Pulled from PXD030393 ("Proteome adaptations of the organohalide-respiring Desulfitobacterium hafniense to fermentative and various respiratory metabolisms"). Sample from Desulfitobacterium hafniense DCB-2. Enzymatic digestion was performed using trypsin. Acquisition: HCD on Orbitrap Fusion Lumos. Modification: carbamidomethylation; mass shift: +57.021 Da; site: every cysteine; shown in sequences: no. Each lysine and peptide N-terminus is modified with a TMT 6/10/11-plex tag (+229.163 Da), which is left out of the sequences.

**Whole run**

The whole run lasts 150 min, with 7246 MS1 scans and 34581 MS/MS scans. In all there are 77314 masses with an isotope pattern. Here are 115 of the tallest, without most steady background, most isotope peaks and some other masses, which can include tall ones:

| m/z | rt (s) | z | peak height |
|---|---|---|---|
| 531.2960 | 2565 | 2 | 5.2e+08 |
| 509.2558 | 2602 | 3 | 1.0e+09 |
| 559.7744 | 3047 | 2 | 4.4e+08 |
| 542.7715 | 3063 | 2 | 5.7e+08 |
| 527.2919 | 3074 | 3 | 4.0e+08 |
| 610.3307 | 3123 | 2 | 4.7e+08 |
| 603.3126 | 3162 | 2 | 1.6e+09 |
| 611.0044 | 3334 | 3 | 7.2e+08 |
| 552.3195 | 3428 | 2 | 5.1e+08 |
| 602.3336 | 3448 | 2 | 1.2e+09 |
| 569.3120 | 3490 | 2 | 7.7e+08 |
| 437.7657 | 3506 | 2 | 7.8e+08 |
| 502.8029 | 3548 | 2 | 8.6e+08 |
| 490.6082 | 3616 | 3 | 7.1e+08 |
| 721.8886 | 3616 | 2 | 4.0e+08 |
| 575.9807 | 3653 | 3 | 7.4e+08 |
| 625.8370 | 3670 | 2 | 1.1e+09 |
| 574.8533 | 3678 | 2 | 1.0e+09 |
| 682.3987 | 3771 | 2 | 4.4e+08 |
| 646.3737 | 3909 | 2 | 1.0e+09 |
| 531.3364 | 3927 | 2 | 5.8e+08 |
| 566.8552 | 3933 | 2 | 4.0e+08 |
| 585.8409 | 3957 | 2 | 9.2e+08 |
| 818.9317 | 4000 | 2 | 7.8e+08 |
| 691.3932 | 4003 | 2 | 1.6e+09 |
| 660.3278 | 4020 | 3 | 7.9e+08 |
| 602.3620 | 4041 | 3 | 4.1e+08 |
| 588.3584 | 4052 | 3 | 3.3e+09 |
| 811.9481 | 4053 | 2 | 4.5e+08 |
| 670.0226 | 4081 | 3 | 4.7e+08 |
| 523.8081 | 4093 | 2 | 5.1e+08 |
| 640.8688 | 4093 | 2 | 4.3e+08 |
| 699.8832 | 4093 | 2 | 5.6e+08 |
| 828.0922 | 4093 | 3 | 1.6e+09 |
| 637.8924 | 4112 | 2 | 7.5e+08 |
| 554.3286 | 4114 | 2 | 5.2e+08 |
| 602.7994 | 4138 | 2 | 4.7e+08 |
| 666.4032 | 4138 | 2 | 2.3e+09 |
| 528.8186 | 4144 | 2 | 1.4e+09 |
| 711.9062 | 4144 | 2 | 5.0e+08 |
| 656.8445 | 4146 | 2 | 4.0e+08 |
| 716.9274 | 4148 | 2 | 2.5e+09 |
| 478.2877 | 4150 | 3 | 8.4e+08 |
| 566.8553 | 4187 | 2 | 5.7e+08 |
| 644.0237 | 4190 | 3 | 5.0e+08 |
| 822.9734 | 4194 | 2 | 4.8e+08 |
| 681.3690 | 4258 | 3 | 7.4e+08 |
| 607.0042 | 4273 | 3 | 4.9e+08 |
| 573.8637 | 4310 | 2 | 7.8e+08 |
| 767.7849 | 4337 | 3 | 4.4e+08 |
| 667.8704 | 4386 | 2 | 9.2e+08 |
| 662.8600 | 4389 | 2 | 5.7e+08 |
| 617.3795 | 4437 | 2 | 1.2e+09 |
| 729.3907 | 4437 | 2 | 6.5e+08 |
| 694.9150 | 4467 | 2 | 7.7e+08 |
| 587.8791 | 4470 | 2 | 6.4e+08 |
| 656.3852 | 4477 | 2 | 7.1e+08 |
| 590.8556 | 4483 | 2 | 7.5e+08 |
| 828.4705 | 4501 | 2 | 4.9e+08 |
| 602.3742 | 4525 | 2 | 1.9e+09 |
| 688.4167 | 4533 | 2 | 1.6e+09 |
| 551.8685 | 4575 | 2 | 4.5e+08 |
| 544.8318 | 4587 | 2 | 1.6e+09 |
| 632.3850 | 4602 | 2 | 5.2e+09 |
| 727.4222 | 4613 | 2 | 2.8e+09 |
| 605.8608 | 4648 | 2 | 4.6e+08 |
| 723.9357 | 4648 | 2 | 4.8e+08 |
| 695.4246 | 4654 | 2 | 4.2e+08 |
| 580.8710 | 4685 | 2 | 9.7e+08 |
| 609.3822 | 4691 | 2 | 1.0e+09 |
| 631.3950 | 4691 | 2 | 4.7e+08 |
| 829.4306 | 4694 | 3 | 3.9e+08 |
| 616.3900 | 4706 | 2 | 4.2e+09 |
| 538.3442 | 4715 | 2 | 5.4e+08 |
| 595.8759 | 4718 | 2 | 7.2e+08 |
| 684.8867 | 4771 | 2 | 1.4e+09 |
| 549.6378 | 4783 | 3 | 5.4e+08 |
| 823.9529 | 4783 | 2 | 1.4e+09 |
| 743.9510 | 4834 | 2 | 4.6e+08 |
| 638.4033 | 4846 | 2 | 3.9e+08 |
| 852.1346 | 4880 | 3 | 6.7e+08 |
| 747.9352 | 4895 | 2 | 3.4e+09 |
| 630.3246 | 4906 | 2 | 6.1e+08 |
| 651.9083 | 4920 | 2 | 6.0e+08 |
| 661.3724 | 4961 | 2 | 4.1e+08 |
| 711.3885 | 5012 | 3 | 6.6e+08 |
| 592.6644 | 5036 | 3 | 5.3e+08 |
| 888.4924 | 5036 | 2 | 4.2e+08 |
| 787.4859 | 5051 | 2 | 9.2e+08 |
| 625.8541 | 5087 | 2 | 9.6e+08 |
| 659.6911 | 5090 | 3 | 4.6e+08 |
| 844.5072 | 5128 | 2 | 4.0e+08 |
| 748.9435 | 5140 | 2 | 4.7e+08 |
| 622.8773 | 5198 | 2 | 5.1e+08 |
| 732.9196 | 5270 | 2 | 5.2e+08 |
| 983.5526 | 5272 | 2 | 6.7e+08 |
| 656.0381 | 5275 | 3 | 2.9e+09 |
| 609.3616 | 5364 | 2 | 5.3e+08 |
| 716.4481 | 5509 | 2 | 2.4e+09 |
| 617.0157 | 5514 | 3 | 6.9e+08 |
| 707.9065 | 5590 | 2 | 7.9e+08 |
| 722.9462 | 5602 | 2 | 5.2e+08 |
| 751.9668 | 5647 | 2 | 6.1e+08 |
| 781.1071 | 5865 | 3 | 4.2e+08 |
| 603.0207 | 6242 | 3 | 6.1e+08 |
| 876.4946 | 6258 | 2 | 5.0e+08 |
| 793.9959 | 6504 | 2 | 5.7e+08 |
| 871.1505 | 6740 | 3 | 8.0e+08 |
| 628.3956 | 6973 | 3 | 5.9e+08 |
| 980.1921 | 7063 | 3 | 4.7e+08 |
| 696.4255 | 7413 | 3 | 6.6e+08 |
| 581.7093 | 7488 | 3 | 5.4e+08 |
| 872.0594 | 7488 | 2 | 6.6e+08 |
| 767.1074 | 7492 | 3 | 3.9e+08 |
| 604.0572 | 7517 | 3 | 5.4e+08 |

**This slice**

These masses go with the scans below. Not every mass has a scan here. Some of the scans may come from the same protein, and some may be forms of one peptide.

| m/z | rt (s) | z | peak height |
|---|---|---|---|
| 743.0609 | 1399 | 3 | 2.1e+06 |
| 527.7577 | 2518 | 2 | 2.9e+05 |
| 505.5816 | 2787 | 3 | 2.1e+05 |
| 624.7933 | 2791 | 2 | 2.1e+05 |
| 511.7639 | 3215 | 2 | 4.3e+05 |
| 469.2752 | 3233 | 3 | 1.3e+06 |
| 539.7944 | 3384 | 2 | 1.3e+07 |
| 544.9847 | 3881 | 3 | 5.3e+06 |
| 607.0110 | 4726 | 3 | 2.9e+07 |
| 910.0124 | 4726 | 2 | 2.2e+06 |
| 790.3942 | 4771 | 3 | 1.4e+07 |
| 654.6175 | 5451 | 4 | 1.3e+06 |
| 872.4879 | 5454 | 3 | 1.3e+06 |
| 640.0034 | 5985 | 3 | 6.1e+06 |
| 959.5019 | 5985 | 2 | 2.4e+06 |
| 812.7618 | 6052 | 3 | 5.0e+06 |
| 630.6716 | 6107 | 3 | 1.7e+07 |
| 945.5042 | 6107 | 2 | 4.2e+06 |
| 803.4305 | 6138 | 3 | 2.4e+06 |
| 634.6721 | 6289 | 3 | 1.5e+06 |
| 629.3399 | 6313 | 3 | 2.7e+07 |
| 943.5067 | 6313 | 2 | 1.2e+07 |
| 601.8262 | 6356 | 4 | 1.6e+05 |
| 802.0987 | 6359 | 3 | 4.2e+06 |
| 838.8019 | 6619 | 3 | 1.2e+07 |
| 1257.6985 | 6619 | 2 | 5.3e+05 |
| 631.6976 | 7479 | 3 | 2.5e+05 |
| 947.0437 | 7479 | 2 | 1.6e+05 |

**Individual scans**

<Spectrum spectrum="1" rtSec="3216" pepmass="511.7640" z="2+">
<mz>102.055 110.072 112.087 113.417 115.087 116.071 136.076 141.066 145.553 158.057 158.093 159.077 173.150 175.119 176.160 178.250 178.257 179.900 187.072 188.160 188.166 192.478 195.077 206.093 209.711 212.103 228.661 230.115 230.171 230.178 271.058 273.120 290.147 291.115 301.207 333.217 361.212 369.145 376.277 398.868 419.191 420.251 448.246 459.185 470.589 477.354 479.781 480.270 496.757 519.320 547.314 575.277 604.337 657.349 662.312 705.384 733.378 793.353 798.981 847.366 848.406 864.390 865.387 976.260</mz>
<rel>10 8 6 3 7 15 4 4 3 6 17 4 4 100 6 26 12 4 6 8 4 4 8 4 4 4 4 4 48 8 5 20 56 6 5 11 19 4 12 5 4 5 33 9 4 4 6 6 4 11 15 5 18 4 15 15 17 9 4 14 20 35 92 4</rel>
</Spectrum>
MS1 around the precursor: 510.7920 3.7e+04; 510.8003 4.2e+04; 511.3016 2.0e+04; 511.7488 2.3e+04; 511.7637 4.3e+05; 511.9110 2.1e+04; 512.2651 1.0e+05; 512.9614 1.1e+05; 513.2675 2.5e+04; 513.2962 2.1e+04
Peak labels: 175.119 -> y1+, 290.147 -> y2+, 419.191 -> y3+, 575.277 -> y5+, 662.312 -> y6+, 361.212 -> b1+, 448.246 -> b2+, 547.314 -> b3+, 604.337 -> b4+, 733.378 -> b5+, 848.406 -> b6+, 158.093 -> y1-NH3+, 273.120 -> y2-NH3+, 459.185 -> y4-NH3+, 333.217 -> a1+, 420.251 -> a2+, 519.320 -> a3+, 705.384 -> a5+, 159.077 -> internal GE-CO, 187.072 -> internal GE, 102.055 -> imm. E, 112.087 -> imm. R-NH3, 230.171 -> intact tag
Plausible peptides: {"MSVGEDR": "98%"}
Source protein: Tyrosine--tRNA ligase (tyrS, B8G0N6)

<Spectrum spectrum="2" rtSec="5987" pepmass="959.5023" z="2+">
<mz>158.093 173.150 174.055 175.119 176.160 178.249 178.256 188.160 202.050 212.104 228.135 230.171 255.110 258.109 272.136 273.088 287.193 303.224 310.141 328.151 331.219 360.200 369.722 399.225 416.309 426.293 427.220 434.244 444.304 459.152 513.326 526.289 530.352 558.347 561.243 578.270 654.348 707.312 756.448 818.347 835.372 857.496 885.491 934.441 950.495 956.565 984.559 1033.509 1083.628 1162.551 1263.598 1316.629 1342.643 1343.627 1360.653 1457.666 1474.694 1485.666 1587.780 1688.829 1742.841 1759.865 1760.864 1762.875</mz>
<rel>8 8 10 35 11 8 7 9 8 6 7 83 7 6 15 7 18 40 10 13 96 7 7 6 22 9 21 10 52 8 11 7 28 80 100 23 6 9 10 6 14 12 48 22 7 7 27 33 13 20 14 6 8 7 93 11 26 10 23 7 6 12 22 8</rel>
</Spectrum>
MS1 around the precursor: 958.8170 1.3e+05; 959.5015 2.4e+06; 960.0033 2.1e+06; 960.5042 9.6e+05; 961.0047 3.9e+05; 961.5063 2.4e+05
Peak labels: 175.119 -> y1+, 360.200 -> y3+, 578.270 -> y4+, 707.312 -> y5+, 835.372 -> y6+, 934.441 -> y7+, 1033.509 -> y8+, 1162.551 -> y9+, 1263.598 -> y10+, 1360.653 -> y11+, 1474.694 -> y12+, 1587.780 -> y13+, 331.219 -> b1+, 444.304 -> b2+, 558.347 -> b3+, 756.448 -> b5+, 885.491 -> b6+, 984.559 -> b7+, 1083.628 -> b8+, 158.093 -> y1-NH3+, 272.136 -> y2-NH3+, 561.243 -> y4-NH3+, 818.347 -> y6-NH3+, 1342.643 -> y11-H2O+, 1343.627 -> y11-NH3+, 1457.666 -> y12-NH3+, 426.293 -> b2-H2O+, 303.224 -> a1+, 416.309 -> a2+, 530.352 -> a3+, 857.496 -> a6+, 956.565 -> a7+, 950.495 -> precursor-H2O++, 212.104 -> internal NP, 228.135 -> internal LN, 258.109 -> internal QE, 310.141 -> internal PTE-H2O, 328.151 -> internal PTE, 427.220 -> internal PTEV, 526.289 -> internal PTEVV, 654.348 -> internal PTEVVQ, 230.171 -> intact tag
Plausible peptides: {"TLNPTEVVQEW[Dioxidation]ANR": "90%"}
Source protein: Tyrosine--tRNA ligase (tyrS, B8G0N6)

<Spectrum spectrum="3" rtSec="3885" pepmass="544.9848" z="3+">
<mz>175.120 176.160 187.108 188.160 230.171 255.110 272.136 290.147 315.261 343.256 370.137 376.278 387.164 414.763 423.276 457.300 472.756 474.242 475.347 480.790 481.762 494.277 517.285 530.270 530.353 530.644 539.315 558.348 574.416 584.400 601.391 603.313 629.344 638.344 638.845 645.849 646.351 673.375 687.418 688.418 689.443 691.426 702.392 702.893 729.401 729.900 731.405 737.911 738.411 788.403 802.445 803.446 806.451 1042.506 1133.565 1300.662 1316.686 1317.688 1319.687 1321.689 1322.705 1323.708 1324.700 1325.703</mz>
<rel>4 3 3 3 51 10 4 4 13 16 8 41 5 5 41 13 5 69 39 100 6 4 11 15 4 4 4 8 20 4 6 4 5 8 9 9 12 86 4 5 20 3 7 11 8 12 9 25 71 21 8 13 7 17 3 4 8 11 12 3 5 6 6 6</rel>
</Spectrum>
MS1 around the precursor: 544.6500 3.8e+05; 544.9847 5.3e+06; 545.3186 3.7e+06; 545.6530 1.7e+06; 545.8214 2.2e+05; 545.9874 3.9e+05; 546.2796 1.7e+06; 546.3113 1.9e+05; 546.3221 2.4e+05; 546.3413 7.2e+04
Peak labels: 376.278 -> y1+, 475.347 -> y2+, 574.416 -> y3+, 689.443 -> y4+, 423.276 -> y5++, 480.790 -> y6++, 645.849 -> y9++, 343.256 -> b1+, 457.300 -> b2+, 558.348 -> b3+, 673.375 -> b4+, 788.403 -> b5+, 472.756 -> b6++, 530.270 -> b7++, 629.344 -> b9++, 414.763 -> y5-NH3++, 1042.506 -> b7-NH3+, 315.261 -> a1+, 530.353 -> a3+, 539.315 -> precursor-NH3+++, 272.136 -> internal DR, 387.164 -> internal DDR, 230.171 -> intact tag, 646.351 -> y9++ isotope
Plausible peptides: {"INTDDRDVVK": "99%"}
Source protein: Tyrosine--tRNA ligase (tyrS, B8G0N6)

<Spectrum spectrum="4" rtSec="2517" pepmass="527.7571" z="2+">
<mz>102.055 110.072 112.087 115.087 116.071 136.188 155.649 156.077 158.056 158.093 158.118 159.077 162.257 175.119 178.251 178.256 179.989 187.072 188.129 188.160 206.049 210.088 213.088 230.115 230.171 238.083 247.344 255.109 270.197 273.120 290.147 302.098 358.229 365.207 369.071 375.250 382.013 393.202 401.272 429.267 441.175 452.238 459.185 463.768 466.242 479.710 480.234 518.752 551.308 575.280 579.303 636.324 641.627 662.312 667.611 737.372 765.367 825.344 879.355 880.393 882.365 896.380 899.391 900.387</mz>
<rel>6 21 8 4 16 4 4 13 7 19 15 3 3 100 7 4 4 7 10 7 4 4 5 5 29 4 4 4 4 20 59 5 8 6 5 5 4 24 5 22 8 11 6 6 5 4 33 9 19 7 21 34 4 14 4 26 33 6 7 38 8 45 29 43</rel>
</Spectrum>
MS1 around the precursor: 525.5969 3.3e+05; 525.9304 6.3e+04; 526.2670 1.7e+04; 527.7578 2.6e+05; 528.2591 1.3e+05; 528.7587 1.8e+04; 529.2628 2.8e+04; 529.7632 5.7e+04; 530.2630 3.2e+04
Against scan 1, the neutral mass is about 31.99 Da heavier. The peaks in common include that scan's y1+, y2+, y5+ and y6+. Shifted by that mass: scan 1's b1+ to 393.202, b2+ to 480.234, b3+ to 579.303, b4+ to 636.324, b5+ to 765.367.
Peak labels: 175.119 -> y1+, 290.147 -> y2+, 575.280 -> y5+, 662.312 -> y6+, 393.202 -> b1+, 480.234 -> b2+, 579.303 -> b3+, 636.324 -> b4+, 765.367 -> b5+, 880.393 -> b6+, 158.093 -> y1-NH3+, 273.120 -> y2-NH3+, 459.185 -> y4-NH3+, 365.207 -> a1+, 452.238 -> a2+, 551.308 -> a3+, 737.372 -> a5+, 518.752 -> precursor-H2O++, 159.077 -> internal GE-CO, 187.072 -> internal GE, 302.098 -> internal GED, 102.055 -> imm. E, 112.087 -> imm. R-NH3, 230.171 -> intact tag
Plausible peptides: {"M[Dioxidation]SVGEDR": "90%"}
Source protein: Tyrosine--tRNA ligase (tyrS, B8G0N6)

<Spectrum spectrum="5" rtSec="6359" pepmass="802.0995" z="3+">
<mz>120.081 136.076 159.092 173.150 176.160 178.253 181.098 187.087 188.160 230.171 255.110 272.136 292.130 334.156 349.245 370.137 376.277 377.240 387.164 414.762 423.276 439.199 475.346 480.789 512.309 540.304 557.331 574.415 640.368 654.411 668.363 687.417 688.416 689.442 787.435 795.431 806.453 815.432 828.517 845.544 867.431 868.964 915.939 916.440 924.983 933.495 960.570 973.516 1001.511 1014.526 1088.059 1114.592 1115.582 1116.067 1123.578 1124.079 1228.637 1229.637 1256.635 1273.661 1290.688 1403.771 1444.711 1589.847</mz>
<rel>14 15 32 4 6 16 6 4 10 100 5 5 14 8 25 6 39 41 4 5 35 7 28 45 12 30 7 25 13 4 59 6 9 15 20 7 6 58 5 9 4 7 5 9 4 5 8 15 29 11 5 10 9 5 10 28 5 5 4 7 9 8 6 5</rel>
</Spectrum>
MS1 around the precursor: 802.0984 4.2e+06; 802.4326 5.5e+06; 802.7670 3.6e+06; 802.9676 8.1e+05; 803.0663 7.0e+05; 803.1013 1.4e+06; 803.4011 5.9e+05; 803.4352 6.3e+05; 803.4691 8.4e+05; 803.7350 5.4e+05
Compared with scan 3, the neutral mass is about 771.34 Da heavier. The peaks in common include scan 3's y1+, y2+, y3+, y4+, y5++ and y6++. Moved by the same mass, divided by the ion's charge: scan 3's b1+ to 1114.592 (b6+ here), b2+ to 1228.637 (b7+ here), b4+ to 1444.711 (b9+ here), b7++ to 915.939 (b12++ here).
Peak labels: 376.277 -> y1+, 475.346 -> y2+, 574.415 -> y3+, 689.442 -> y4+, 845.544 -> y5+, 423.276 -> y5++, 960.570 -> y6+, 480.789 -> y6++, 1290.688 -> y9+, 1403.771 -> y10+, 1589.847 -> y11+, 795.431 -> y11++, 868.964 -> y12++, 1014.526 -> y14++, 377.240 -> b1+, 540.304 -> b2+, 668.363 -> b3+, 815.432 -> b4+, 1001.511 -> b5+, 1114.592 -> b6+, 1228.637 -> b7+, 1444.711 -> b9+, 915.939 -> b12++, 828.517 -> y5-NH3+, 414.762 -> y5-NH3++, 1273.661 -> y9-NH3+, 349.245 -> a1+, 512.309 -> a2+, 640.368 -> a3+, 787.435 -> a4+, 973.516 -> a5+, 272.136 -> internal DR, 292.130 -> internal YQ, 334.156 -> internal FW, 387.164 -> internal DDR, 439.199 -> internal YQF, 120.081 -> imm. F, 136.076 -> imm. Y, 159.092 -> imm. W, 230.171 -> intact tag, 916.440 -> b12++ isotope, 1229.637 -> b7+ isotope
Plausible peptides: {"FYQFWINTDDRDVVK": "99%"}
Source protein: Tyrosine--tRNA ligase (tyrS, B8G0N6)

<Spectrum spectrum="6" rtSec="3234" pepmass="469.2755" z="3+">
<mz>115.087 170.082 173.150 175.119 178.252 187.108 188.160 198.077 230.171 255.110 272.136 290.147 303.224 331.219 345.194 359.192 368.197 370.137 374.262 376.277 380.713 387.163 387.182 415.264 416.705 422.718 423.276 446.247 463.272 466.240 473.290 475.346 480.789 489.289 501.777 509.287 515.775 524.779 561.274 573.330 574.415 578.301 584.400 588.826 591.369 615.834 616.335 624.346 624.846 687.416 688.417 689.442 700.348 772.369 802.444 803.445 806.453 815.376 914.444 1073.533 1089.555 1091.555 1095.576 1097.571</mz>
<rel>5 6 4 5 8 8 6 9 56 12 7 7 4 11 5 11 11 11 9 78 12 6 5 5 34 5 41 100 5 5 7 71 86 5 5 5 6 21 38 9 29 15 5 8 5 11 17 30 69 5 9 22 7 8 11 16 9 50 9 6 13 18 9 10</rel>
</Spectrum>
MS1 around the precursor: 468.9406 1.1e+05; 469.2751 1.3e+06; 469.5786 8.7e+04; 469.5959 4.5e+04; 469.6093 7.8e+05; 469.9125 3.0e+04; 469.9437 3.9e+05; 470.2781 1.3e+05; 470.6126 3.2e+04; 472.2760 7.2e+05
Against scan 3, this peptide measures about 227.13 Da lighter. Recurring here: that scan's y1+, y2+, y3+, y4+, y5++ and y6++. Moved by the same mass, divided by the ion's charge: scan 3's b3+ to 331.219 (b1+ here), b4+ to 446.247 (b2+ here), b5+ to 561.274 (b3+ here), b6++ to 359.192 (b4++ here), b7++ to 416.705 (b5++ here).
Peak labels: 376.277 -> y1+, 475.346 -> y2+, 574.415 -> y3+, 689.442 -> y4+, 423.276 -> y5++, 480.789 -> y6++, 331.219 -> b1+, 446.247 -> b2+, 561.274 -> b3+, 359.192 -> b4++, 416.705 -> b5++, 466.240 -> b6++, 515.775 -> b7++, 700.348 -> b4-NH3+, 815.376 -> b5-NH3+, 914.444 -> b6-NH3+, 303.224 -> a1+, 463.272 -> precursor-H2O+++, 272.136 -> internal DR, 387.163 -> internal DDR, 230.171 -> intact tag
Plausible peptides: {"TDDRDVVK": "99%"}
Source protein: Tyrosine--tRNA ligase (tyrS, B8G0N6)

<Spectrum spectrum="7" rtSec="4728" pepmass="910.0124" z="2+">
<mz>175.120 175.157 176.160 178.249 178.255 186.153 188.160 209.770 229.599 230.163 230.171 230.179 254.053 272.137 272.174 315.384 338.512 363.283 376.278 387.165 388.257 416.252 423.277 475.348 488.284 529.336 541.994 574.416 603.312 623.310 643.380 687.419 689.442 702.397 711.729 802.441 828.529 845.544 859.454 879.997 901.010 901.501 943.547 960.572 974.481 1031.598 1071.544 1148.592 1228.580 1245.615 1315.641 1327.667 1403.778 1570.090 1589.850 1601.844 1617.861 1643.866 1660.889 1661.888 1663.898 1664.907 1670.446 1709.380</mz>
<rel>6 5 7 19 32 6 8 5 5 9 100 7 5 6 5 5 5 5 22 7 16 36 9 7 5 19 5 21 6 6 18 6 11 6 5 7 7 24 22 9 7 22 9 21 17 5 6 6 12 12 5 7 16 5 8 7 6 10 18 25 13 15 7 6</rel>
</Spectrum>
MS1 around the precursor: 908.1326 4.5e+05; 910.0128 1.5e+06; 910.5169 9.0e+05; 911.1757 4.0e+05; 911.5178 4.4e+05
Relative to scan 3, the neutral mass is about 186.08 Da heavier. The peaks in common include that scan's y1+, y2+, y3+, y4+ and y5++. Moved by the same mass, divided by the ion's charge: scan 3's b1+ to 529.336 (b2+ here), b2+ to 643.380 (b3+ here), b4+ to 859.454 (b5+ here), b5+ to 974.481 (b6+ here), b7++ to 623.310 (b8++ here).
Peak labels: 376.278 -> y1+, 475.348 -> y2+, 574.416 -> y3+, 689.442 -> y4+, 845.544 -> y5+, 423.277 -> y5++, 960.572 -> y6+, 1403.778 -> y10+, 702.397 -> y10++, 416.252 -> b1+, 529.336 -> b2+, 643.380 -> b3+, 859.454 -> b5+, 974.481 -> b6+, 1245.615 -> b8+, 623.310 -> b8++, 943.547 -> y6-NH3+, 1228.580 -> b8-NH3+, 1327.667 -> b9-NH3+, 388.257 -> a1+, 901.010 -> precursor-H2O++, 901.501 -> precursor-NH3++, 272.137 -> internal DR, 387.165 -> internal DDR, 230.171 -> intact tag
Plausible peptides: {"WINTDDRDVVK": "99%"}
Source protein: Tyrosine--tRNA ligase (tyrS, B8G0N6)

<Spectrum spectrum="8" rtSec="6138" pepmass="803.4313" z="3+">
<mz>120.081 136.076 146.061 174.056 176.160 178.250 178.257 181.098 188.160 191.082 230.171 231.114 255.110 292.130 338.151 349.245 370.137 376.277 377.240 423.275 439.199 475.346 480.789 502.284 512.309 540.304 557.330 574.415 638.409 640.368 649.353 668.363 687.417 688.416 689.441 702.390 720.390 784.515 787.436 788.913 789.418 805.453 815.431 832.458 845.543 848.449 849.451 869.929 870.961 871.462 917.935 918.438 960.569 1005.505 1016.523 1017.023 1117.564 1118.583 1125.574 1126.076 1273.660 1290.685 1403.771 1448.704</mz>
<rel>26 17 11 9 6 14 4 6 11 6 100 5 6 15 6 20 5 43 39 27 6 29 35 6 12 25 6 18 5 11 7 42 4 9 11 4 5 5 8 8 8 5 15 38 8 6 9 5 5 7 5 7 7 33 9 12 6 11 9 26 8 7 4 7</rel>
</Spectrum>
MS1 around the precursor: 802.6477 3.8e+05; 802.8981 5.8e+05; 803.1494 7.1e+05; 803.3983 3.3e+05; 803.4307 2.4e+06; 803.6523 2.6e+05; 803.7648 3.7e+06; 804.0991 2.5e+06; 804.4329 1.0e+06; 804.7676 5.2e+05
Relative to scan 5, the neutral mass is about 4.00 Da heavier. Shared peaks include that scan's y3+, y4+, y5+, y5++, y6+, y6++, y9+ and y10+. Shifted by that mass, divided by the ion's charge: that scan's b5+ to 1005.505, b6+ to 1118.583, b9+ to 1448.704, b12++ to 917.935, y12++ to 870.961.
Peak labels: 376.277 -> y1+, 475.346 -> y2+, 574.415 -> y3+, 689.441 -> y4+, 845.543 -> y5+, 423.275 -> y5++, 960.569 -> y6+, 480.789 -> y6++, 1290.685 -> y9+, 1403.771 -> y10+, 702.390 -> y10++, 870.961 -> y12++, 1016.523 -> y14++, 377.240 -> b1+, 540.304 -> b2+, 668.363 -> b3+, 815.431 -> b4+, 1005.505 -> b5+, 1118.583 -> b6+, 1448.704 -> b9+, 917.935 -> b12++, 1273.660 -> y9-NH3+, 788.913 -> y11-NH3++, 349.245 -> a1+, 512.309 -> a2+, 640.368 -> a3+, 787.436 -> a4+, 292.130 -> internal YQ, 338.151 -> internal FW[Trp->Kynurenin], 439.199 -> internal YQF, 120.081 -> imm. F, 136.076 -> imm. Y, 230.171 -> intact tag, 789.418 -> y11-NH3++ isotope, 871.462 -> y12++ isotope, 918.438 -> b12++ isotope, 1017.023 -> y14++ isotope
Plausible peptides: {"FYQFW[Trp->Kynurenin]INTDDRDVVK": "90%"}
Source protein: Tyrosine--tRNA ligase (tyrS, B8G0N6)

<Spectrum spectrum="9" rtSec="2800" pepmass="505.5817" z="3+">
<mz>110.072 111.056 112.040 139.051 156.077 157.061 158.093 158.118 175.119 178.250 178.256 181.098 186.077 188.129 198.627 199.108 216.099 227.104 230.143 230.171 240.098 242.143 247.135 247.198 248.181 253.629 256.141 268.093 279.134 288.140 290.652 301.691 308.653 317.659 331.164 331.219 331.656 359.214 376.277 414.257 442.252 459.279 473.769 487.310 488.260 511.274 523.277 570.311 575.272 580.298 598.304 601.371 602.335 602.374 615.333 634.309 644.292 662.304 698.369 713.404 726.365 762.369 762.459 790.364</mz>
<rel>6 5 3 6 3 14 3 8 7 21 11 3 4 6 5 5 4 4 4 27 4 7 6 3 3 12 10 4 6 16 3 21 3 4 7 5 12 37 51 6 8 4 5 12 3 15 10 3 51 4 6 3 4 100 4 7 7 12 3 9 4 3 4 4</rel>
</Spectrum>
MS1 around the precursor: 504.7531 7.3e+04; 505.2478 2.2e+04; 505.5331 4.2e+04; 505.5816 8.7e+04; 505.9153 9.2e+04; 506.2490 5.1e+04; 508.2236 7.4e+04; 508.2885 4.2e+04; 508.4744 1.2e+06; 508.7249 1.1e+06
Peak labels: no ion series assigned
Plausible peptides: no peptide assigned

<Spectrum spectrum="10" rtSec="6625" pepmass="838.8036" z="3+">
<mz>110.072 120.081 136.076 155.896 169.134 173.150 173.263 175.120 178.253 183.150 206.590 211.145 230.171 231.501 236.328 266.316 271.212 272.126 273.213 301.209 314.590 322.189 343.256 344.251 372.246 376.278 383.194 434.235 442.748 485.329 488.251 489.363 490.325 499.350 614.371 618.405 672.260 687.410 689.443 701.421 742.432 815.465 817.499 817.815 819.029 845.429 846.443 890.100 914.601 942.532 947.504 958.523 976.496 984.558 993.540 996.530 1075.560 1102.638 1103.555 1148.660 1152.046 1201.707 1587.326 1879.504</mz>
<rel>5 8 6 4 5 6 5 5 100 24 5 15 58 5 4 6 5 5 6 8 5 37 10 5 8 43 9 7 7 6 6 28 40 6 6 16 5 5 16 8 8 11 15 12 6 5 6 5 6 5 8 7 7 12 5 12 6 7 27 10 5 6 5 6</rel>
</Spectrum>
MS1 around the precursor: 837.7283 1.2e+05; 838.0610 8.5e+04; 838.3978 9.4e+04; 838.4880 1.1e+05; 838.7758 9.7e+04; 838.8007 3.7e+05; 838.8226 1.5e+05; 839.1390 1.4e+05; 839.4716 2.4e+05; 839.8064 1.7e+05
Peak labels: 376.278 -> y1+, 489.363 -> y2+, 618.405 -> y3+, 689.443 -> y4+, 817.499 -> y5+, 1102.638 -> y8+, 1201.707 -> y9+, 343.256 -> b1+, 490.325 -> b2+, 701.421 -> b4+, 815.465 -> b5+, 1103.555 -> b7+, 1075.560 -> a7+, 272.126 -> internal VDG, 120.081 -> imm. F, 230.171 -> intact tag
Plausible peptides: {"LFPNNCQPIVDGIQAEIK": "99%"}
Source protein: Coenzyme F420:L-glutamate ligase-like domain-containing protein (Dhaf_4913, B8G0H1)

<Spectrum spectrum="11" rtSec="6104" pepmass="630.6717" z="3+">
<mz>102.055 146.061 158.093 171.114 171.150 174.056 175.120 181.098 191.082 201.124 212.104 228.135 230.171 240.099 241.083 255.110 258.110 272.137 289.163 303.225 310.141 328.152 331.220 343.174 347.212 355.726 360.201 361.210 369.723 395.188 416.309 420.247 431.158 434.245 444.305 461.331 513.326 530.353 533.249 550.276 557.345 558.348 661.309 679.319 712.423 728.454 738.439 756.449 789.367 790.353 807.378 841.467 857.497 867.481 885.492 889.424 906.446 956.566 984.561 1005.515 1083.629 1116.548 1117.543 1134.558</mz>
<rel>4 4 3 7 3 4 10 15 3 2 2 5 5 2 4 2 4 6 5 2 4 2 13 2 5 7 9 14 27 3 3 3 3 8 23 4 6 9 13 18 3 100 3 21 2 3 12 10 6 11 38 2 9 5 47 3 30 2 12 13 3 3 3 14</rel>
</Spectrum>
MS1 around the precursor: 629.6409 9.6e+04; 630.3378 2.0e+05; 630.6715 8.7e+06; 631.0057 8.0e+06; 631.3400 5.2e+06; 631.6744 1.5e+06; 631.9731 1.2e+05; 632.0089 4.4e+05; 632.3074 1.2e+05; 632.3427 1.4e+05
Relative to scan 2, the neutral mass is about 28.00 Da lighter. Recurring here: scan 2's b2+, b3+, b5+, b6+, b7+, b8+, y1+ and y3+. Moved by the same mass: that scan's y4+ to 550.276, y5+ to 679.319, y6+ to 807.378, y7+ to 906.446, y8+ to 1005.515.
Peak labels: 175.120 -> y1+, 289.163 -> y2+, 360.201 -> y3+, 550.276 -> y4+, 679.319 -> y5+, 807.378 -> y6+, 906.446 -> y7+, 1005.515 -> y8+, 1134.558 -> y9+, 331.220 -> b1+, 444.305 -> b2+, 558.348 -> b3+, 756.449 -> b5+, 885.492 -> b6+, 984.561 -> b7+, 1083.629 -> b8+, 158.093 -> y1-NH3+, 272.137 -> y2-NH3+, 343.174 -> y3-NH3+, 533.249 -> y4-NH3+, 661.309 -> y5-H2O+, 789.367 -> y6-H2O+, 790.353 -> y6-NH3+, 395.188 -> y6-H2O++, 889.424 -> y7-NH3+, 1116.548 -> y9-H2O+, 738.439 -> b5-H2O+, 867.481 -> b6-H2O+, 303.225 -> a1+, 416.309 -> a2+, 530.353 -> a3+, 728.454 -> a5+, 857.497 -> a6+, 956.566 -> a7+, 212.104 -> internal NP, 228.135 -> internal LN, 240.099 -> internal QE-H2O, 258.110 -> internal QE, 310.141 -> internal PTE-H2O, 328.152 -> internal PTE, 102.055 -> imm. E, 230.171 -> intact tag, 1117.543 -> y9-H2O+ isotope
Plausible peptides: {"TLNPTEVVQEW[Trp->Kynurenin]ANR": "90%"}
Source protein: Tyrosine--tRNA ligase (tyrS, B8G0N6)

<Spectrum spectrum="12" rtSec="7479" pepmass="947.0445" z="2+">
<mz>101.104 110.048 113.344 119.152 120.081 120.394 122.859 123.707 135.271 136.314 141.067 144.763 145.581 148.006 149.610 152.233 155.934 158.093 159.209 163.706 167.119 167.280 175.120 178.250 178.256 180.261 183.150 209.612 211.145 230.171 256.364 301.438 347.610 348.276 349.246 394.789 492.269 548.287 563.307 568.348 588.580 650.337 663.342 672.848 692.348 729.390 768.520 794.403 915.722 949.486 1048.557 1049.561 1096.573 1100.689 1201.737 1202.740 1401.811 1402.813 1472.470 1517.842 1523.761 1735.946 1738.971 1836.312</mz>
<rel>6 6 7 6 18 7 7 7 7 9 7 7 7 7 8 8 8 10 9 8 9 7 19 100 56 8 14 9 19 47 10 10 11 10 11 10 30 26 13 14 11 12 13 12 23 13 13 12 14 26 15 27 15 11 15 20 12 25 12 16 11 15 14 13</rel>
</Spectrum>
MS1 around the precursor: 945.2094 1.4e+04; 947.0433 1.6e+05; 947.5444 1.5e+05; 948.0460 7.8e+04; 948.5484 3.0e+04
Peak labels: 175.120 -> y1+, 1100.689 -> y10+, 1201.737 -> y11+, 1401.811 -> y13+, 492.269 -> b2+, 563.307 -> b3+, 692.348 -> b4+, 949.486 -> b7+, 1048.557 -> b8+, 158.093 -> y1-NH3+, 568.348 -> y5-NH3+, 349.246 -> a1+, 120.081 -> imm. F, 230.171 -> intact tag, 1202.740 -> y11+ isotope
Plausible peptides: {"FDAETVGVIFPILSR": "99%"}
Source protein: Coenzyme F420:L-glutamate ligase-like domain-containing protein (Dhaf_4913, B8G0H1)

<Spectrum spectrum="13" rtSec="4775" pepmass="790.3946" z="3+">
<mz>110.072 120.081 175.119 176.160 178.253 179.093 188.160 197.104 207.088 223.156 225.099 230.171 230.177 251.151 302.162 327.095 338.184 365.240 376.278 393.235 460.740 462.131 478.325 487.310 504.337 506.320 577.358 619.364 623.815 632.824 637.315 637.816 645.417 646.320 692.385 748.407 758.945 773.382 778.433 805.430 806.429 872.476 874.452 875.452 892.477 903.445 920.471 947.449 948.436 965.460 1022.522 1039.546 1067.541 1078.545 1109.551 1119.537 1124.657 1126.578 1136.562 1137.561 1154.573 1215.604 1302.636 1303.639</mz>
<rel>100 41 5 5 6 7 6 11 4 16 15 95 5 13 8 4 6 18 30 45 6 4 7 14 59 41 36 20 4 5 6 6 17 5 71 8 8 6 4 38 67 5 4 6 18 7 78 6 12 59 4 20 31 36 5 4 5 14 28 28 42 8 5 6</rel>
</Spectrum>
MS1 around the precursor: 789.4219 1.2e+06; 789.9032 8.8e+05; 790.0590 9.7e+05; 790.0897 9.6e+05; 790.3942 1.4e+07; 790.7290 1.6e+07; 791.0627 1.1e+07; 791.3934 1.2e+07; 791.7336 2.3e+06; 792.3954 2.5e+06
Peak labels: 376.278 -> y1+, 504.337 -> y2+, 619.364 -> y3+, 748.407 -> y4+, 805.430 -> y5+, 965.460 -> y6+, 1078.545 -> y7+, 1215.604 -> y8+, 1302.636 -> y9+, 393.235 -> b1+, 506.320 -> b2+, 577.358 -> b3+, 692.385 -> b4+, 806.429 -> b5+, 920.471 -> b6+, 1067.541 -> b7+, 1154.573 -> b8+, 646.320 -> b9++, 487.310 -> y2-NH3+, 947.449 -> y6-H2O+, 948.436 -> y6-NH3+, 903.445 -> b6-NH3+, 1136.562 -> b8-H2O+, 637.315 -> b9-H2O++, 365.240 -> a1+, 478.325 -> a2+, 778.433 -> a5+, 892.477 -> a6+, 1039.546 -> a7+, 1126.578 -> a8+, 197.104 -> internal SH-CO, 207.088 -> internal SH-H2O, 223.156 -> internal HL-CO, 225.099 -> internal SH, 251.151 -> internal HL, 338.184 -> internal SHL, 462.131 -> internal CGED, 110.072 -> imm. H, 120.081 -> imm. F, 230.171 -> intact tag, 637.816 -> b9-H2O++ isotope, 1137.561 -> b8-H2O+ isotope, 1303.639 -> y9+ isotope
Plausible peptides: {"YLADNNFSHLCGEDQK": "99%"}
Source protein: Coenzyme F420:L-glutamate ligase-like domain-containing protein (Dhaf_4913, B8G0H1)

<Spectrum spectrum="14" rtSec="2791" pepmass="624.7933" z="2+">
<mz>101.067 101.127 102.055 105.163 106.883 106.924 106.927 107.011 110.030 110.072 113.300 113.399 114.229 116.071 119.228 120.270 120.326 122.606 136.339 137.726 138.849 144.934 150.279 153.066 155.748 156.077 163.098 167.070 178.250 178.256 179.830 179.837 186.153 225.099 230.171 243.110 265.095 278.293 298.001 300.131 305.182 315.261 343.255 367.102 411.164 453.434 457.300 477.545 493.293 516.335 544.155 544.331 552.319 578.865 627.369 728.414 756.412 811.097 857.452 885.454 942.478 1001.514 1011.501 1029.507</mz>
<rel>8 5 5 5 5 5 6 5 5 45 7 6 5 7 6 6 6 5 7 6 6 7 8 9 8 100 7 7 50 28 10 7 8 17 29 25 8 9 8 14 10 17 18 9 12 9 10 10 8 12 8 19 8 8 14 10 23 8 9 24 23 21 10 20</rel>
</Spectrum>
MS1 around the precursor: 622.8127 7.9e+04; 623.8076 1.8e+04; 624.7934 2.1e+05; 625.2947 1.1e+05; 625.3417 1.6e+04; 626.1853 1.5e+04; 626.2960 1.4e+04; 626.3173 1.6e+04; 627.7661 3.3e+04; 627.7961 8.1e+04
Peak labels: no ion series assigned
Plausible peptides: unknown

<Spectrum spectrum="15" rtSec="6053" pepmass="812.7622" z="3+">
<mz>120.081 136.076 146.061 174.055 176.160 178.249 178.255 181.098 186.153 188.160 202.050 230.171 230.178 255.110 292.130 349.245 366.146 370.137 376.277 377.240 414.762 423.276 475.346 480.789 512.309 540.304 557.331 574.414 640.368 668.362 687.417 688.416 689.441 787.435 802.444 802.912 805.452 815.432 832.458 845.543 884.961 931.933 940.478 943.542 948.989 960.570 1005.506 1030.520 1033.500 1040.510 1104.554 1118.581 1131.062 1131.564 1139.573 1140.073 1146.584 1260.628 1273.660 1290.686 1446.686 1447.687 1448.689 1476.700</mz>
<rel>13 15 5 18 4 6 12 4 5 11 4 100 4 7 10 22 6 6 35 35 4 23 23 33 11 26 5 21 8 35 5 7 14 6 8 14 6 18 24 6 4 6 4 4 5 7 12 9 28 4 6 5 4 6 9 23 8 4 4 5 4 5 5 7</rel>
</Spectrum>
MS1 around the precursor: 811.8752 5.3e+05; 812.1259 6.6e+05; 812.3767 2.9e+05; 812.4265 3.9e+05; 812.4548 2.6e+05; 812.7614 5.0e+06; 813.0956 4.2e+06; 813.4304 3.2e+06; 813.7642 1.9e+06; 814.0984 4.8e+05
Relative to scan 5, the neutral mass is about 31.99 Da heavier. Recurring here: that scan's y2+, y3+, y4+, y5+, y5++, y6+, y6++ and y9+. Moved by the same mass, divided by the ion's charge: scan 5's b5+ to 1033.500, b6+ to 1146.584, b7+ to 1260.628, b9+ to 1476.700, b12++ to 931.933.
Peak labels: 376.277 -> y1+, 475.346 -> y2+, 574.414 -> y3+, 689.441 -> y4+, 845.543 -> y5+, 423.276 -> y5++, 960.570 -> y6+, 480.789 -> y6++, 1290.686 -> y9+, 884.961 -> y12++, 948.989 -> y13++, 1030.520 -> y14++, 377.240 -> b1+, 540.304 -> b2+, 668.362 -> b3+, 815.432 -> b4+, 1033.500 -> b5+, 1146.584 -> b6+, 1260.628 -> b7+, 1476.700 -> b9+, 931.933 -> b12++, 414.762 -> y5-NH3++, 943.542 -> y6-NH3+, 1273.660 -> y9-NH3+, 802.912 -> y11-NH3++, 940.478 -> y13-NH3++, 349.245 -> a1+, 512.309 -> a2+, 640.368 -> a3+, 787.435 -> a4+, 1005.506 -> a5+, 292.130 -> internal YQ, 366.146 -> internal FW[Dioxidation], 120.081 -> imm. F, 136.076 -> imm. Y, 230.171 -> intact tag
Plausible peptides: {"FYQFW[Dioxidation]INTDDRDVVK": "90%"}
Source protein: Tyrosine--tRNA ligase (tyrS, B8G0N6)

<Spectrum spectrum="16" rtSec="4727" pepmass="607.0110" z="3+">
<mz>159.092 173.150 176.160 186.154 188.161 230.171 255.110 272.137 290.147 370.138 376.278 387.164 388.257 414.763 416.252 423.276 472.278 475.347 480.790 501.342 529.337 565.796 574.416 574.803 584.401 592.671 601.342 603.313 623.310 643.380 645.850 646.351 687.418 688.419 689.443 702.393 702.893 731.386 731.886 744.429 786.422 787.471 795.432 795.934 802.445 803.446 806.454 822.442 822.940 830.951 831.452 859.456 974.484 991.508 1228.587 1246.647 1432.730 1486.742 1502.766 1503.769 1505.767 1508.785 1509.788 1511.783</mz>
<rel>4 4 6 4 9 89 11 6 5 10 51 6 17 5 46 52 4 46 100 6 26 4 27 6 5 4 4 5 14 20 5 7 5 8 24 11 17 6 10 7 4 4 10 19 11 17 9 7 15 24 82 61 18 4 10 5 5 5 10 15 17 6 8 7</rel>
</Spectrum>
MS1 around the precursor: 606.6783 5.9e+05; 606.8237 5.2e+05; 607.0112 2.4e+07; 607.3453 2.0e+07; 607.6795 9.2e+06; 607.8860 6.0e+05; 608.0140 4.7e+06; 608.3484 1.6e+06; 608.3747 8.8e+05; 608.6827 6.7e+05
Same neutral mass as scan 7, in a different charge state and at about the same time. Recurring here: scan 7's b6+, b8++, y1+, y2+, y3+, y4+, y5++ and y10++.
Peak labels: 376.278 -> y1+, 475.347 -> y2+, 574.416 -> y3+, 689.443 -> y4+, 423.276 -> y5++, 480.790 -> y6++, 645.850 -> y9++, 702.393 -> y10++, 416.252 -> b1+, 529.337 -> b2+, 643.380 -> b3+, 744.429 -> b4+, 859.456 -> b5+, 974.484 -> b6+, 565.796 -> b7++, 623.310 -> b8++, 414.763 -> y5-NH3++, 472.278 -> y6-NH3++, 1228.587 -> b8-NH3+, 388.257 -> a1+, 501.342 -> a2+, 601.342 -> precursor-NH3+++, 272.137 -> internal DR, 387.164 -> internal DDR, 159.092 -> imm. W, 230.171 -> intact tag, 646.351 -> y9++ isotope, 702.893 -> y10++ isotope
Plausible peptides: {"WINTDDRDVVK": "99%"}
Source protein: Tyrosine--tRNA ligase (tyrS, B8G0N6)

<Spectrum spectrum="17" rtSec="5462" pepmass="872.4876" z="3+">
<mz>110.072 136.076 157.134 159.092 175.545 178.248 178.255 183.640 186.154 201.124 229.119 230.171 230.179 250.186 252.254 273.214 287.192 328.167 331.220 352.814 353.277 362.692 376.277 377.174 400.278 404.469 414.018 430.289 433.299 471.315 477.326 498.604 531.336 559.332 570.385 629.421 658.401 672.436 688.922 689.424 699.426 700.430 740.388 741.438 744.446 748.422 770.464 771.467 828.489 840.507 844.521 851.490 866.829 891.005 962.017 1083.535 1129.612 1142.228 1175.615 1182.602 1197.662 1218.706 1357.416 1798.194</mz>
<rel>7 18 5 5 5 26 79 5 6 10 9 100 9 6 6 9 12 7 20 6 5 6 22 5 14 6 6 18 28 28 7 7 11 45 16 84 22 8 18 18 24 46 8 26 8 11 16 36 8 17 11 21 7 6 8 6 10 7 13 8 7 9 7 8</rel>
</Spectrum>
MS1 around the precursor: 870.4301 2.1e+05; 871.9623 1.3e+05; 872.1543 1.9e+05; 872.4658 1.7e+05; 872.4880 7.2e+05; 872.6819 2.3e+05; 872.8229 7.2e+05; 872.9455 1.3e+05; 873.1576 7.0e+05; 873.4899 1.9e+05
Peak labels: 376.277 -> y1+, 433.299 -> y2+, 629.421 -> y4+, 744.446 -> y5+, 688.922 -> y9++, 331.220 -> b1+, 430.289 -> b2+, 559.332 -> b3+, 658.401 -> b4+, 741.438 -> b5-CH4SO+, 840.507 -> b6-CH4SO+, 1175.615 -> b9-CH4SO+, 531.336 -> a3+, 136.076 -> imm. Y, 230.171 -> intact tag, 689.424 -> y9++ isotope
Plausible peptides: {"TVEVM[Oxidation]VYGDGAFKDPVGK": "99%"}
Source protein: Coenzyme F420:L-glutamate ligase-like domain-containing protein (Dhaf_4913, B8G0H1)

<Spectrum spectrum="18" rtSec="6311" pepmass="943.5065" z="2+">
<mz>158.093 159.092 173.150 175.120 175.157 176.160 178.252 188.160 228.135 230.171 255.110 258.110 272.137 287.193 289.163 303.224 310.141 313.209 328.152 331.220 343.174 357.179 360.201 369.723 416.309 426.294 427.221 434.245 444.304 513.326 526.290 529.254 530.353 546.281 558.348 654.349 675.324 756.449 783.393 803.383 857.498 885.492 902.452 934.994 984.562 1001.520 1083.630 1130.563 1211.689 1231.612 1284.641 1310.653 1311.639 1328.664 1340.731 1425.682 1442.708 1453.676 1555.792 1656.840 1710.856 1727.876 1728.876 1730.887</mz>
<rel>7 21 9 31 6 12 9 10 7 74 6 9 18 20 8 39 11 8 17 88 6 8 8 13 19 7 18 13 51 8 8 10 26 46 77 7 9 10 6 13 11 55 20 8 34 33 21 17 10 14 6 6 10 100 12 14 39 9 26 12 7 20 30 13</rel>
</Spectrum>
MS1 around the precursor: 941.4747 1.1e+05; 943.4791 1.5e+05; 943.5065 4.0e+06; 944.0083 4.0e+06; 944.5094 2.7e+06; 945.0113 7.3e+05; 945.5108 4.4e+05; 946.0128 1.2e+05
Relative to scan 11, this peptide measures about 3.99 Da lighter. The peaks in common include scan 11's b3+, b5+, b6+, b7+, b8+, y1+, y2+ and y3+. Moved by the same mass: that scan's y4+ to 546.281, y5+ to 675.324, y6+ to 803.383, y7+ to 902.452, y8+ to 1001.520.
Peak labels: 175.120 -> y1+, 289.163 -> y2+, 360.201 -> y3+, 546.281 -> y4+, 675.324 -> y5+, 803.383 -> y6+, 902.452 -> y7+, 1001.520 -> y8+, 1130.563 -> y9+, 1231.612 -> y10+, 1328.664 -> y11+, 1442.708 -> y12+, 1555.792 -> y13+, 331.220 -> b1+, 444.304 -> b2+, 558.348 -> b3+, 756.449 -> b5+, 885.492 -> b6+, 984.562 -> b7+, 1083.630 -> b8+, 1211.689 -> b9+, 1340.731 -> b10+, 158.093 -> y1-NH3+, 272.137 -> y2-NH3+, 343.174 -> y3-NH3+, 529.254 -> y4-NH3+, 1310.653 -> y11-H2O+, 1311.639 -> y11-NH3+, 1425.682 -> y12-NH3+, 426.294 -> b2-H2O+, 303.224 -> a1+, 416.309 -> a2+, 530.353 -> a3+, 857.498 -> a6+, 934.994 -> precursor-NH3++, 228.135 -> internal LN, 258.110 -> internal QE, 310.141 -> internal PTE-H2O, 328.152 -> internal PTE, 357.179 -> internal VQE, 427.221 -> internal PTEV, 526.290 -> internal PTEVV, 654.349 -> internal PTEVVQ, 159.092 -> imm. W, 230.171 -> intact tag
Plausible peptides: {"TLNPTEVVQEWANR": "99%"}
Source protein: Tyrosine--tRNA ligase (tyrS, B8G0N6)

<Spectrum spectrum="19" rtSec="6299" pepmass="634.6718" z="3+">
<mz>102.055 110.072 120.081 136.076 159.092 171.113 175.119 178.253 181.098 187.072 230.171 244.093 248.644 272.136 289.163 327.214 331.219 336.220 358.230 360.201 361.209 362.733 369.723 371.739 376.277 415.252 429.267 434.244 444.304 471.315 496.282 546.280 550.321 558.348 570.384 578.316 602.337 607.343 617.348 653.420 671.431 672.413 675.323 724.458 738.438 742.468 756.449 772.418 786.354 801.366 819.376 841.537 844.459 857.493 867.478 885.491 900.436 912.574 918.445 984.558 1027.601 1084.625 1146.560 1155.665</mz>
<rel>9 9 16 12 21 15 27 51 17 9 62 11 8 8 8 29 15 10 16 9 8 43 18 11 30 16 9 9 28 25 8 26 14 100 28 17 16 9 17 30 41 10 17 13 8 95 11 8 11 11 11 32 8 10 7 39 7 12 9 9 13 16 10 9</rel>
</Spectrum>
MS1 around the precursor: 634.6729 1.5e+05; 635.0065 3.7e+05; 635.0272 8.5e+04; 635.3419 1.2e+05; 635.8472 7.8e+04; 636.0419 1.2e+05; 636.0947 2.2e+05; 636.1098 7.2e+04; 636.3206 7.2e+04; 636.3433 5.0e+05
Peak labels: no ion series assigned
Plausible peptides: unknown

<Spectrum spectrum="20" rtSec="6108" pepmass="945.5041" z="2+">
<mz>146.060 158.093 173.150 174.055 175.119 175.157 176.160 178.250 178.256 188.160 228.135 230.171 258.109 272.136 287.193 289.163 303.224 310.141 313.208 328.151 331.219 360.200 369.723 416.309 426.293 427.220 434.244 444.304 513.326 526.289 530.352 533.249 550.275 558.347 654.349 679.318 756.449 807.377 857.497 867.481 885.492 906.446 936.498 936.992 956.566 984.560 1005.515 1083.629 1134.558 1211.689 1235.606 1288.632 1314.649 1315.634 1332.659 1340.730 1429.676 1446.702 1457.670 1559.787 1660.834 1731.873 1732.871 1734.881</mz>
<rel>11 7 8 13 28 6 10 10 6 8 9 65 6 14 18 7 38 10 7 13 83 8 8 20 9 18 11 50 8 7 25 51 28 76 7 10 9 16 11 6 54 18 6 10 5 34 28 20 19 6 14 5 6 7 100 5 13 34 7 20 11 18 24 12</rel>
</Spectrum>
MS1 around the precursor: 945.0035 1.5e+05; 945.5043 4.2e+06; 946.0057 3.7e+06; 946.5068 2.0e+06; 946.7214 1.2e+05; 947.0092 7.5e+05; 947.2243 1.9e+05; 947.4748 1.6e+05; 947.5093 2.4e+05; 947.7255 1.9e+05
Same neutral mass as scan 11, in a different charge state and at about the same time. Recurring here: scan 11's y2+, y3+, y4+, y5+, y6+, y7+, y8+ and y9+.
Peak labels: 175.119 -> y1+, 289.163 -> y2+, 360.200 -> y3+, 550.275 -> y4+, 679.318 -> y5+, 807.377 -> y6+, 906.446 -> y7+, 1005.515 -> y8+, 1134.558 -> y9+, 1235.606 -> y10+, 1332.659 -> y11+, 1446.702 -> y12+, 1559.787 -> y13+, 331.219 -> b1+, 444.304 -> b2+, 558.347 -> b3+, 756.449 -> b5+, 885.492 -> b6+, 984.560 -> b7+, 1083.629 -> b8+, 1211.689 -> b9+, 1340.730 -> b10+, 158.093 -> y1-NH3+, 272.136 -> y2-NH3+, 533.249 -> y4-NH3+, 1314.649 -> y11-H2O+, 1315.634 -> y11-NH3+, 1429.676 -> y12-NH3+, 426.293 -> b2-H2O+, 867.481 -> b6-H2O+, 303.224 -> a1+, 416.309 -> a2+, 530.352 -> a3+, 857.497 -> a6+, 956.566 -> a7+, 936.498 -> precursor-H2O++, 936.992 -> precursor-NH3++, 228.135 -> internal LN, 258.109 -> internal QE, 310.141 -> internal PTE-H2O, 328.151 -> internal PTE, 427.220 -> internal PTEV, 526.289 -> internal PTEVV, 654.349 -> internal PTEVVQ, 230.171 -> intact tag
Plausible peptides: {"TLNPTEVVQEW[Trp->Kynurenin]ANR": "90%"}
Source protein: Tyrosine--tRNA ligase (tyrS, B8G0N6)

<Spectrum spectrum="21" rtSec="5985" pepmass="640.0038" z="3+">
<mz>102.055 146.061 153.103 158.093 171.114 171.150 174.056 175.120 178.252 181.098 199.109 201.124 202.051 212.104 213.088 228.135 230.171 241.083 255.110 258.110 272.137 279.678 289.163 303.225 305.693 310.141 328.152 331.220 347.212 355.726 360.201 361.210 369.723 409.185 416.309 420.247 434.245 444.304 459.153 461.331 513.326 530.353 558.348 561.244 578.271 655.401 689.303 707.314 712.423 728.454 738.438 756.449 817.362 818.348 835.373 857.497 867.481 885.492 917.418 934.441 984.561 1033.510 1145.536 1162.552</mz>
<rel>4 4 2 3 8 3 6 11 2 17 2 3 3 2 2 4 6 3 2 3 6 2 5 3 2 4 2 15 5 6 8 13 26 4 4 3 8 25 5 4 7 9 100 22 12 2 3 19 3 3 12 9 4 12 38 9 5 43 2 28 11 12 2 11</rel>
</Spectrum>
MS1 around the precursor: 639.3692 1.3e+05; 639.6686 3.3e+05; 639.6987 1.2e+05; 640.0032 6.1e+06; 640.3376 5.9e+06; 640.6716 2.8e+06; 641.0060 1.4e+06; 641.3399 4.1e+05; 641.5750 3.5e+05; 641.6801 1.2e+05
Same neutral mass as scan 2, in a different charge state and at about the same time. The peaks in common include scan 2's y1+, y3+, y4+, y5+, y6+, y7+, y8+ and y9+.
Peak labels: 175.120 -> y1+, 289.163 -> y2+, 360.201 -> y3+, 578.271 -> y4+, 707.314 -> y5+, 835.373 -> y6+, 934.441 -> y7+, 1033.510 -> y8+, 1162.552 -> y9+, 331.220 -> b1+, 444.304 -> b2+, 558.348 -> b3+, 655.401 -> b4+, 756.449 -> b5+, 885.492 -> b6+, 984.561 -> b7+, 158.093 -> y1-NH3+, 272.137 -> y2-NH3+, 561.244 -> y4-NH3+, 689.303 -> y5-H2O+, 817.362 -> y6-H2O+, 818.348 -> y6-NH3+, 409.185 -> y6-H2O++, 917.418 -> y7-NH3+, 1145.536 -> y9-NH3+, 738.438 -> b5-H2O+, 867.481 -> b6-H2O+, 303.225 -> a1+, 416.309 -> a2+, 530.353 -> a3+, 728.454 -> a5+, 857.497 -> a6+, 171.114 -> internal PT-CO, 181.098 -> internal PT-H2O, 199.109 -> internal PT, 212.104 -> internal NP, 228.135 -> internal LN, 258.110 -> internal QE, 310.141 -> internal PTE-H2O, 328.152 -> internal PTE, 102.055 -> imm. E, 230.171 -> intact tag
Plausible peptides: {"TLNPTEVVQEW[Dioxidation]ANR": "90%"}
Source protein: Tyrosine--tRNA ligase (tyrS, B8G0N6)

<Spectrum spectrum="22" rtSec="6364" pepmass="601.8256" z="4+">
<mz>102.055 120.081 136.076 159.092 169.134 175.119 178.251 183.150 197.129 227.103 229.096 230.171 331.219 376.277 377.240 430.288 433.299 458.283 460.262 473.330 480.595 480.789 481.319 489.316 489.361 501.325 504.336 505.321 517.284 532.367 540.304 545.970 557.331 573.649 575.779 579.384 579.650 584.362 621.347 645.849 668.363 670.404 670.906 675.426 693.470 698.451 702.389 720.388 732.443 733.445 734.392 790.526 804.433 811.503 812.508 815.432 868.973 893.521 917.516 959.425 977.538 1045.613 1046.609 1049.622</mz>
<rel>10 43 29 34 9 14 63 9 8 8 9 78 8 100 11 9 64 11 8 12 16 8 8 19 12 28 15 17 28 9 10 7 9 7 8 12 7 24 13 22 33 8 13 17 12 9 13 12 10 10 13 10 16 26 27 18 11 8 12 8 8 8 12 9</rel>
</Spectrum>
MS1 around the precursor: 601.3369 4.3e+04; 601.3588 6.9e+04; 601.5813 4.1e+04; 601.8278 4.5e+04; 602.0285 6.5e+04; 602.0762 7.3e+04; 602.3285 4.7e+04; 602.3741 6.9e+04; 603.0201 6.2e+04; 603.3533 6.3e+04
Same neutral mass as scan 5, at another charge and at about the same time. The peaks in common include that scan's b1+, b2+, b3+, b4+, y1+, y6++ and y12++.
Peak labels: 376.277 -> y1+, 480.789 -> y6++, 645.849 -> y9++, 702.389 -> y10++, 868.973 -> y12++, 579.650 -> y12+++, 377.240 -> b1+, 540.304 -> b2+, 668.363 -> b3+, 815.432 -> b4+, 120.081 -> imm. F, 136.076 -> imm. Y, 159.092 -> imm. W, 230.171 -> intact tag
Plausible peptides: {"FYQFWINTDDRDVVK": "99%"}
Source protein: Tyrosine--tRNA ligase (tyrS, B8G0N6)

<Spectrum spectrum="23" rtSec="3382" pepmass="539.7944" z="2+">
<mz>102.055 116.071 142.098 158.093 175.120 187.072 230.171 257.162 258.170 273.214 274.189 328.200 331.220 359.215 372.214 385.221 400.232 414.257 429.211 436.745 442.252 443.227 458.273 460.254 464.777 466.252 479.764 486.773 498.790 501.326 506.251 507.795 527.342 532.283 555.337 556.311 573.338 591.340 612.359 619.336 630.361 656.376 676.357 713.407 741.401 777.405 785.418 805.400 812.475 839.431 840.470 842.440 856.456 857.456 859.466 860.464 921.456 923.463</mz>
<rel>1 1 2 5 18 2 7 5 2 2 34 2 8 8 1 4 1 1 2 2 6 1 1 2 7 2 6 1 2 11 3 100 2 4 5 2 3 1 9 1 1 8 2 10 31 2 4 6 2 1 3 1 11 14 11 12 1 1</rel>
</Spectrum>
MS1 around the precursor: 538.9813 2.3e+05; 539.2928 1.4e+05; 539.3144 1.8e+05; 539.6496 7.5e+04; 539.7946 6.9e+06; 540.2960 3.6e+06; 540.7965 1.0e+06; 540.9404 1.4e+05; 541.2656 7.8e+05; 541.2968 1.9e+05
Peak labels: 175.120 -> y1+, 274.189 -> y2+, 676.357 -> b4+, 805.400 -> b5+, 158.093 -> y1-NH3+, 257.162 -> y2-NH3+, 385.221 -> y3-H2O+, 777.405 -> a5+, 102.055 -> imm. E, 230.171 -> intact tag
Plausible peptides: {"MVSEEVR": "70%"}
Source protein: Diaminopropionate ammonia-lyase (Dhaf_2963, B8FYR3), if the peptide is right

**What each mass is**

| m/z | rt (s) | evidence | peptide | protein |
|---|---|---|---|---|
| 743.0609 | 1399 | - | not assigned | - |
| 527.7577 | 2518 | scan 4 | M[Dioxidation]SVGEDR | tyrS |
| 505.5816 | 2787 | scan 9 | not assigned | - |
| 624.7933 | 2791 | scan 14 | not assigned | - |
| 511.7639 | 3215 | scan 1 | MSVGEDR | tyrS |
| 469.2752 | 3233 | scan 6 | TDDRDVVK | tyrS |
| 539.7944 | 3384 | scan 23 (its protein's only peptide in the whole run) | MVSEEVR (uncertain) | Diaminopropionate ammonia-lyase (B8FYR3), if the peptide is right (rests on one peptide) |
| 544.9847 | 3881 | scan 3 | INTDDRDVVK | tyrS |
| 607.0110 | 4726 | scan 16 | WINTDDRDVVK | tyrS |
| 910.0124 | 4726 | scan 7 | WINTDDRDVVK | tyrS |
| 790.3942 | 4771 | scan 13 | YLADNNFSHLCGEDQK | Coenzyme F420:L-glutamate ligase-like domain-containing protein (B8G0H1) |
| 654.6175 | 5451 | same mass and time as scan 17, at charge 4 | TVEVM[Oxidation]VYGDGAFKDPVGK | Coenzyme F420:L-glutamate ligase-like domain-containing protein (B8G0H1) |
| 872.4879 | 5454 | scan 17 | TVEVM[Oxidation]VYGDGAFKDPVGK | Coenzyme F420:L-glutamate ligase-like domain-containing protein (B8G0H1) |
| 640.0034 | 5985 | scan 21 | TLNPTEVVQEW[Dioxidation]ANR | tyrS |
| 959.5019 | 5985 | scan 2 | TLNPTEVVQEW[Dioxidation]ANR | tyrS |
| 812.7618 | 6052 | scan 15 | FYQFW[Dioxidation]INTDDRDVVK | tyrS |
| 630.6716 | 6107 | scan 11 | TLNPTEVVQEW[Trp->Kynurenin]ANR | tyrS |
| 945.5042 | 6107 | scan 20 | TLNPTEVVQEW[Trp->Kynurenin]ANR | tyrS |
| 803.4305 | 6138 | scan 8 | FYQFW[Trp->Kynurenin]INTDDRDVVK | tyrS |
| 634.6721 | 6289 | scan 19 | not assigned | - |
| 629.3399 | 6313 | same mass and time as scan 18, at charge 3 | TLNPTEVVQEWANR | tyrS |
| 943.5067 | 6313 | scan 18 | TLNPTEVVQEWANR | tyrS |
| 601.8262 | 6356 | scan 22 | FYQFWINTDDRDVVK | tyrS |
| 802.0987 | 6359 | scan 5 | FYQFWINTDDRDVVK | tyrS |
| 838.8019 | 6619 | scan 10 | LFPNNCQPIVDGIQAEIK | Coenzyme F420:L-glutamate ligase-like domain-containing protein (B8G0H1) |
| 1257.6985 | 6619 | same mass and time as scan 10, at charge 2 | LFPNNCQPIVDGIQAEIK | Coenzyme F420:L-glutamate ligase-like domain-containing protein (B8G0H1) |
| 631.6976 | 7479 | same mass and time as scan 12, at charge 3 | FDAETVGVIFPILSR | Coenzyme F420:L-glutamate ligase-like domain-containing protein (B8G0H1) |
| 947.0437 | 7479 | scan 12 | FDAETVGVIFPILSR | Coenzyme F420:L-glutamate ligase-like domain-containing protein (B8G0H1) |

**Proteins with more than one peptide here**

- Scans 1, 2, 3, 4, 5, 6, 7, 8, 11, 15, 16, 18, 20, 21 and 22: 6 peptides of Tyrosine--tRNA ligase (tyrS, B8G0N6). These scans cover residues 86-99, 208-214 and 252-266 of its 420 residues.
- Scans 10, 12, 13 and 17: 4 peptides of Coenzyme F420:L-glutamate ligase-like domain-containing protein (Dhaf_4913, B8G0H1). These scans cover residues 76-90, 252-269, 275-292 and 320-335 of its 396 residues.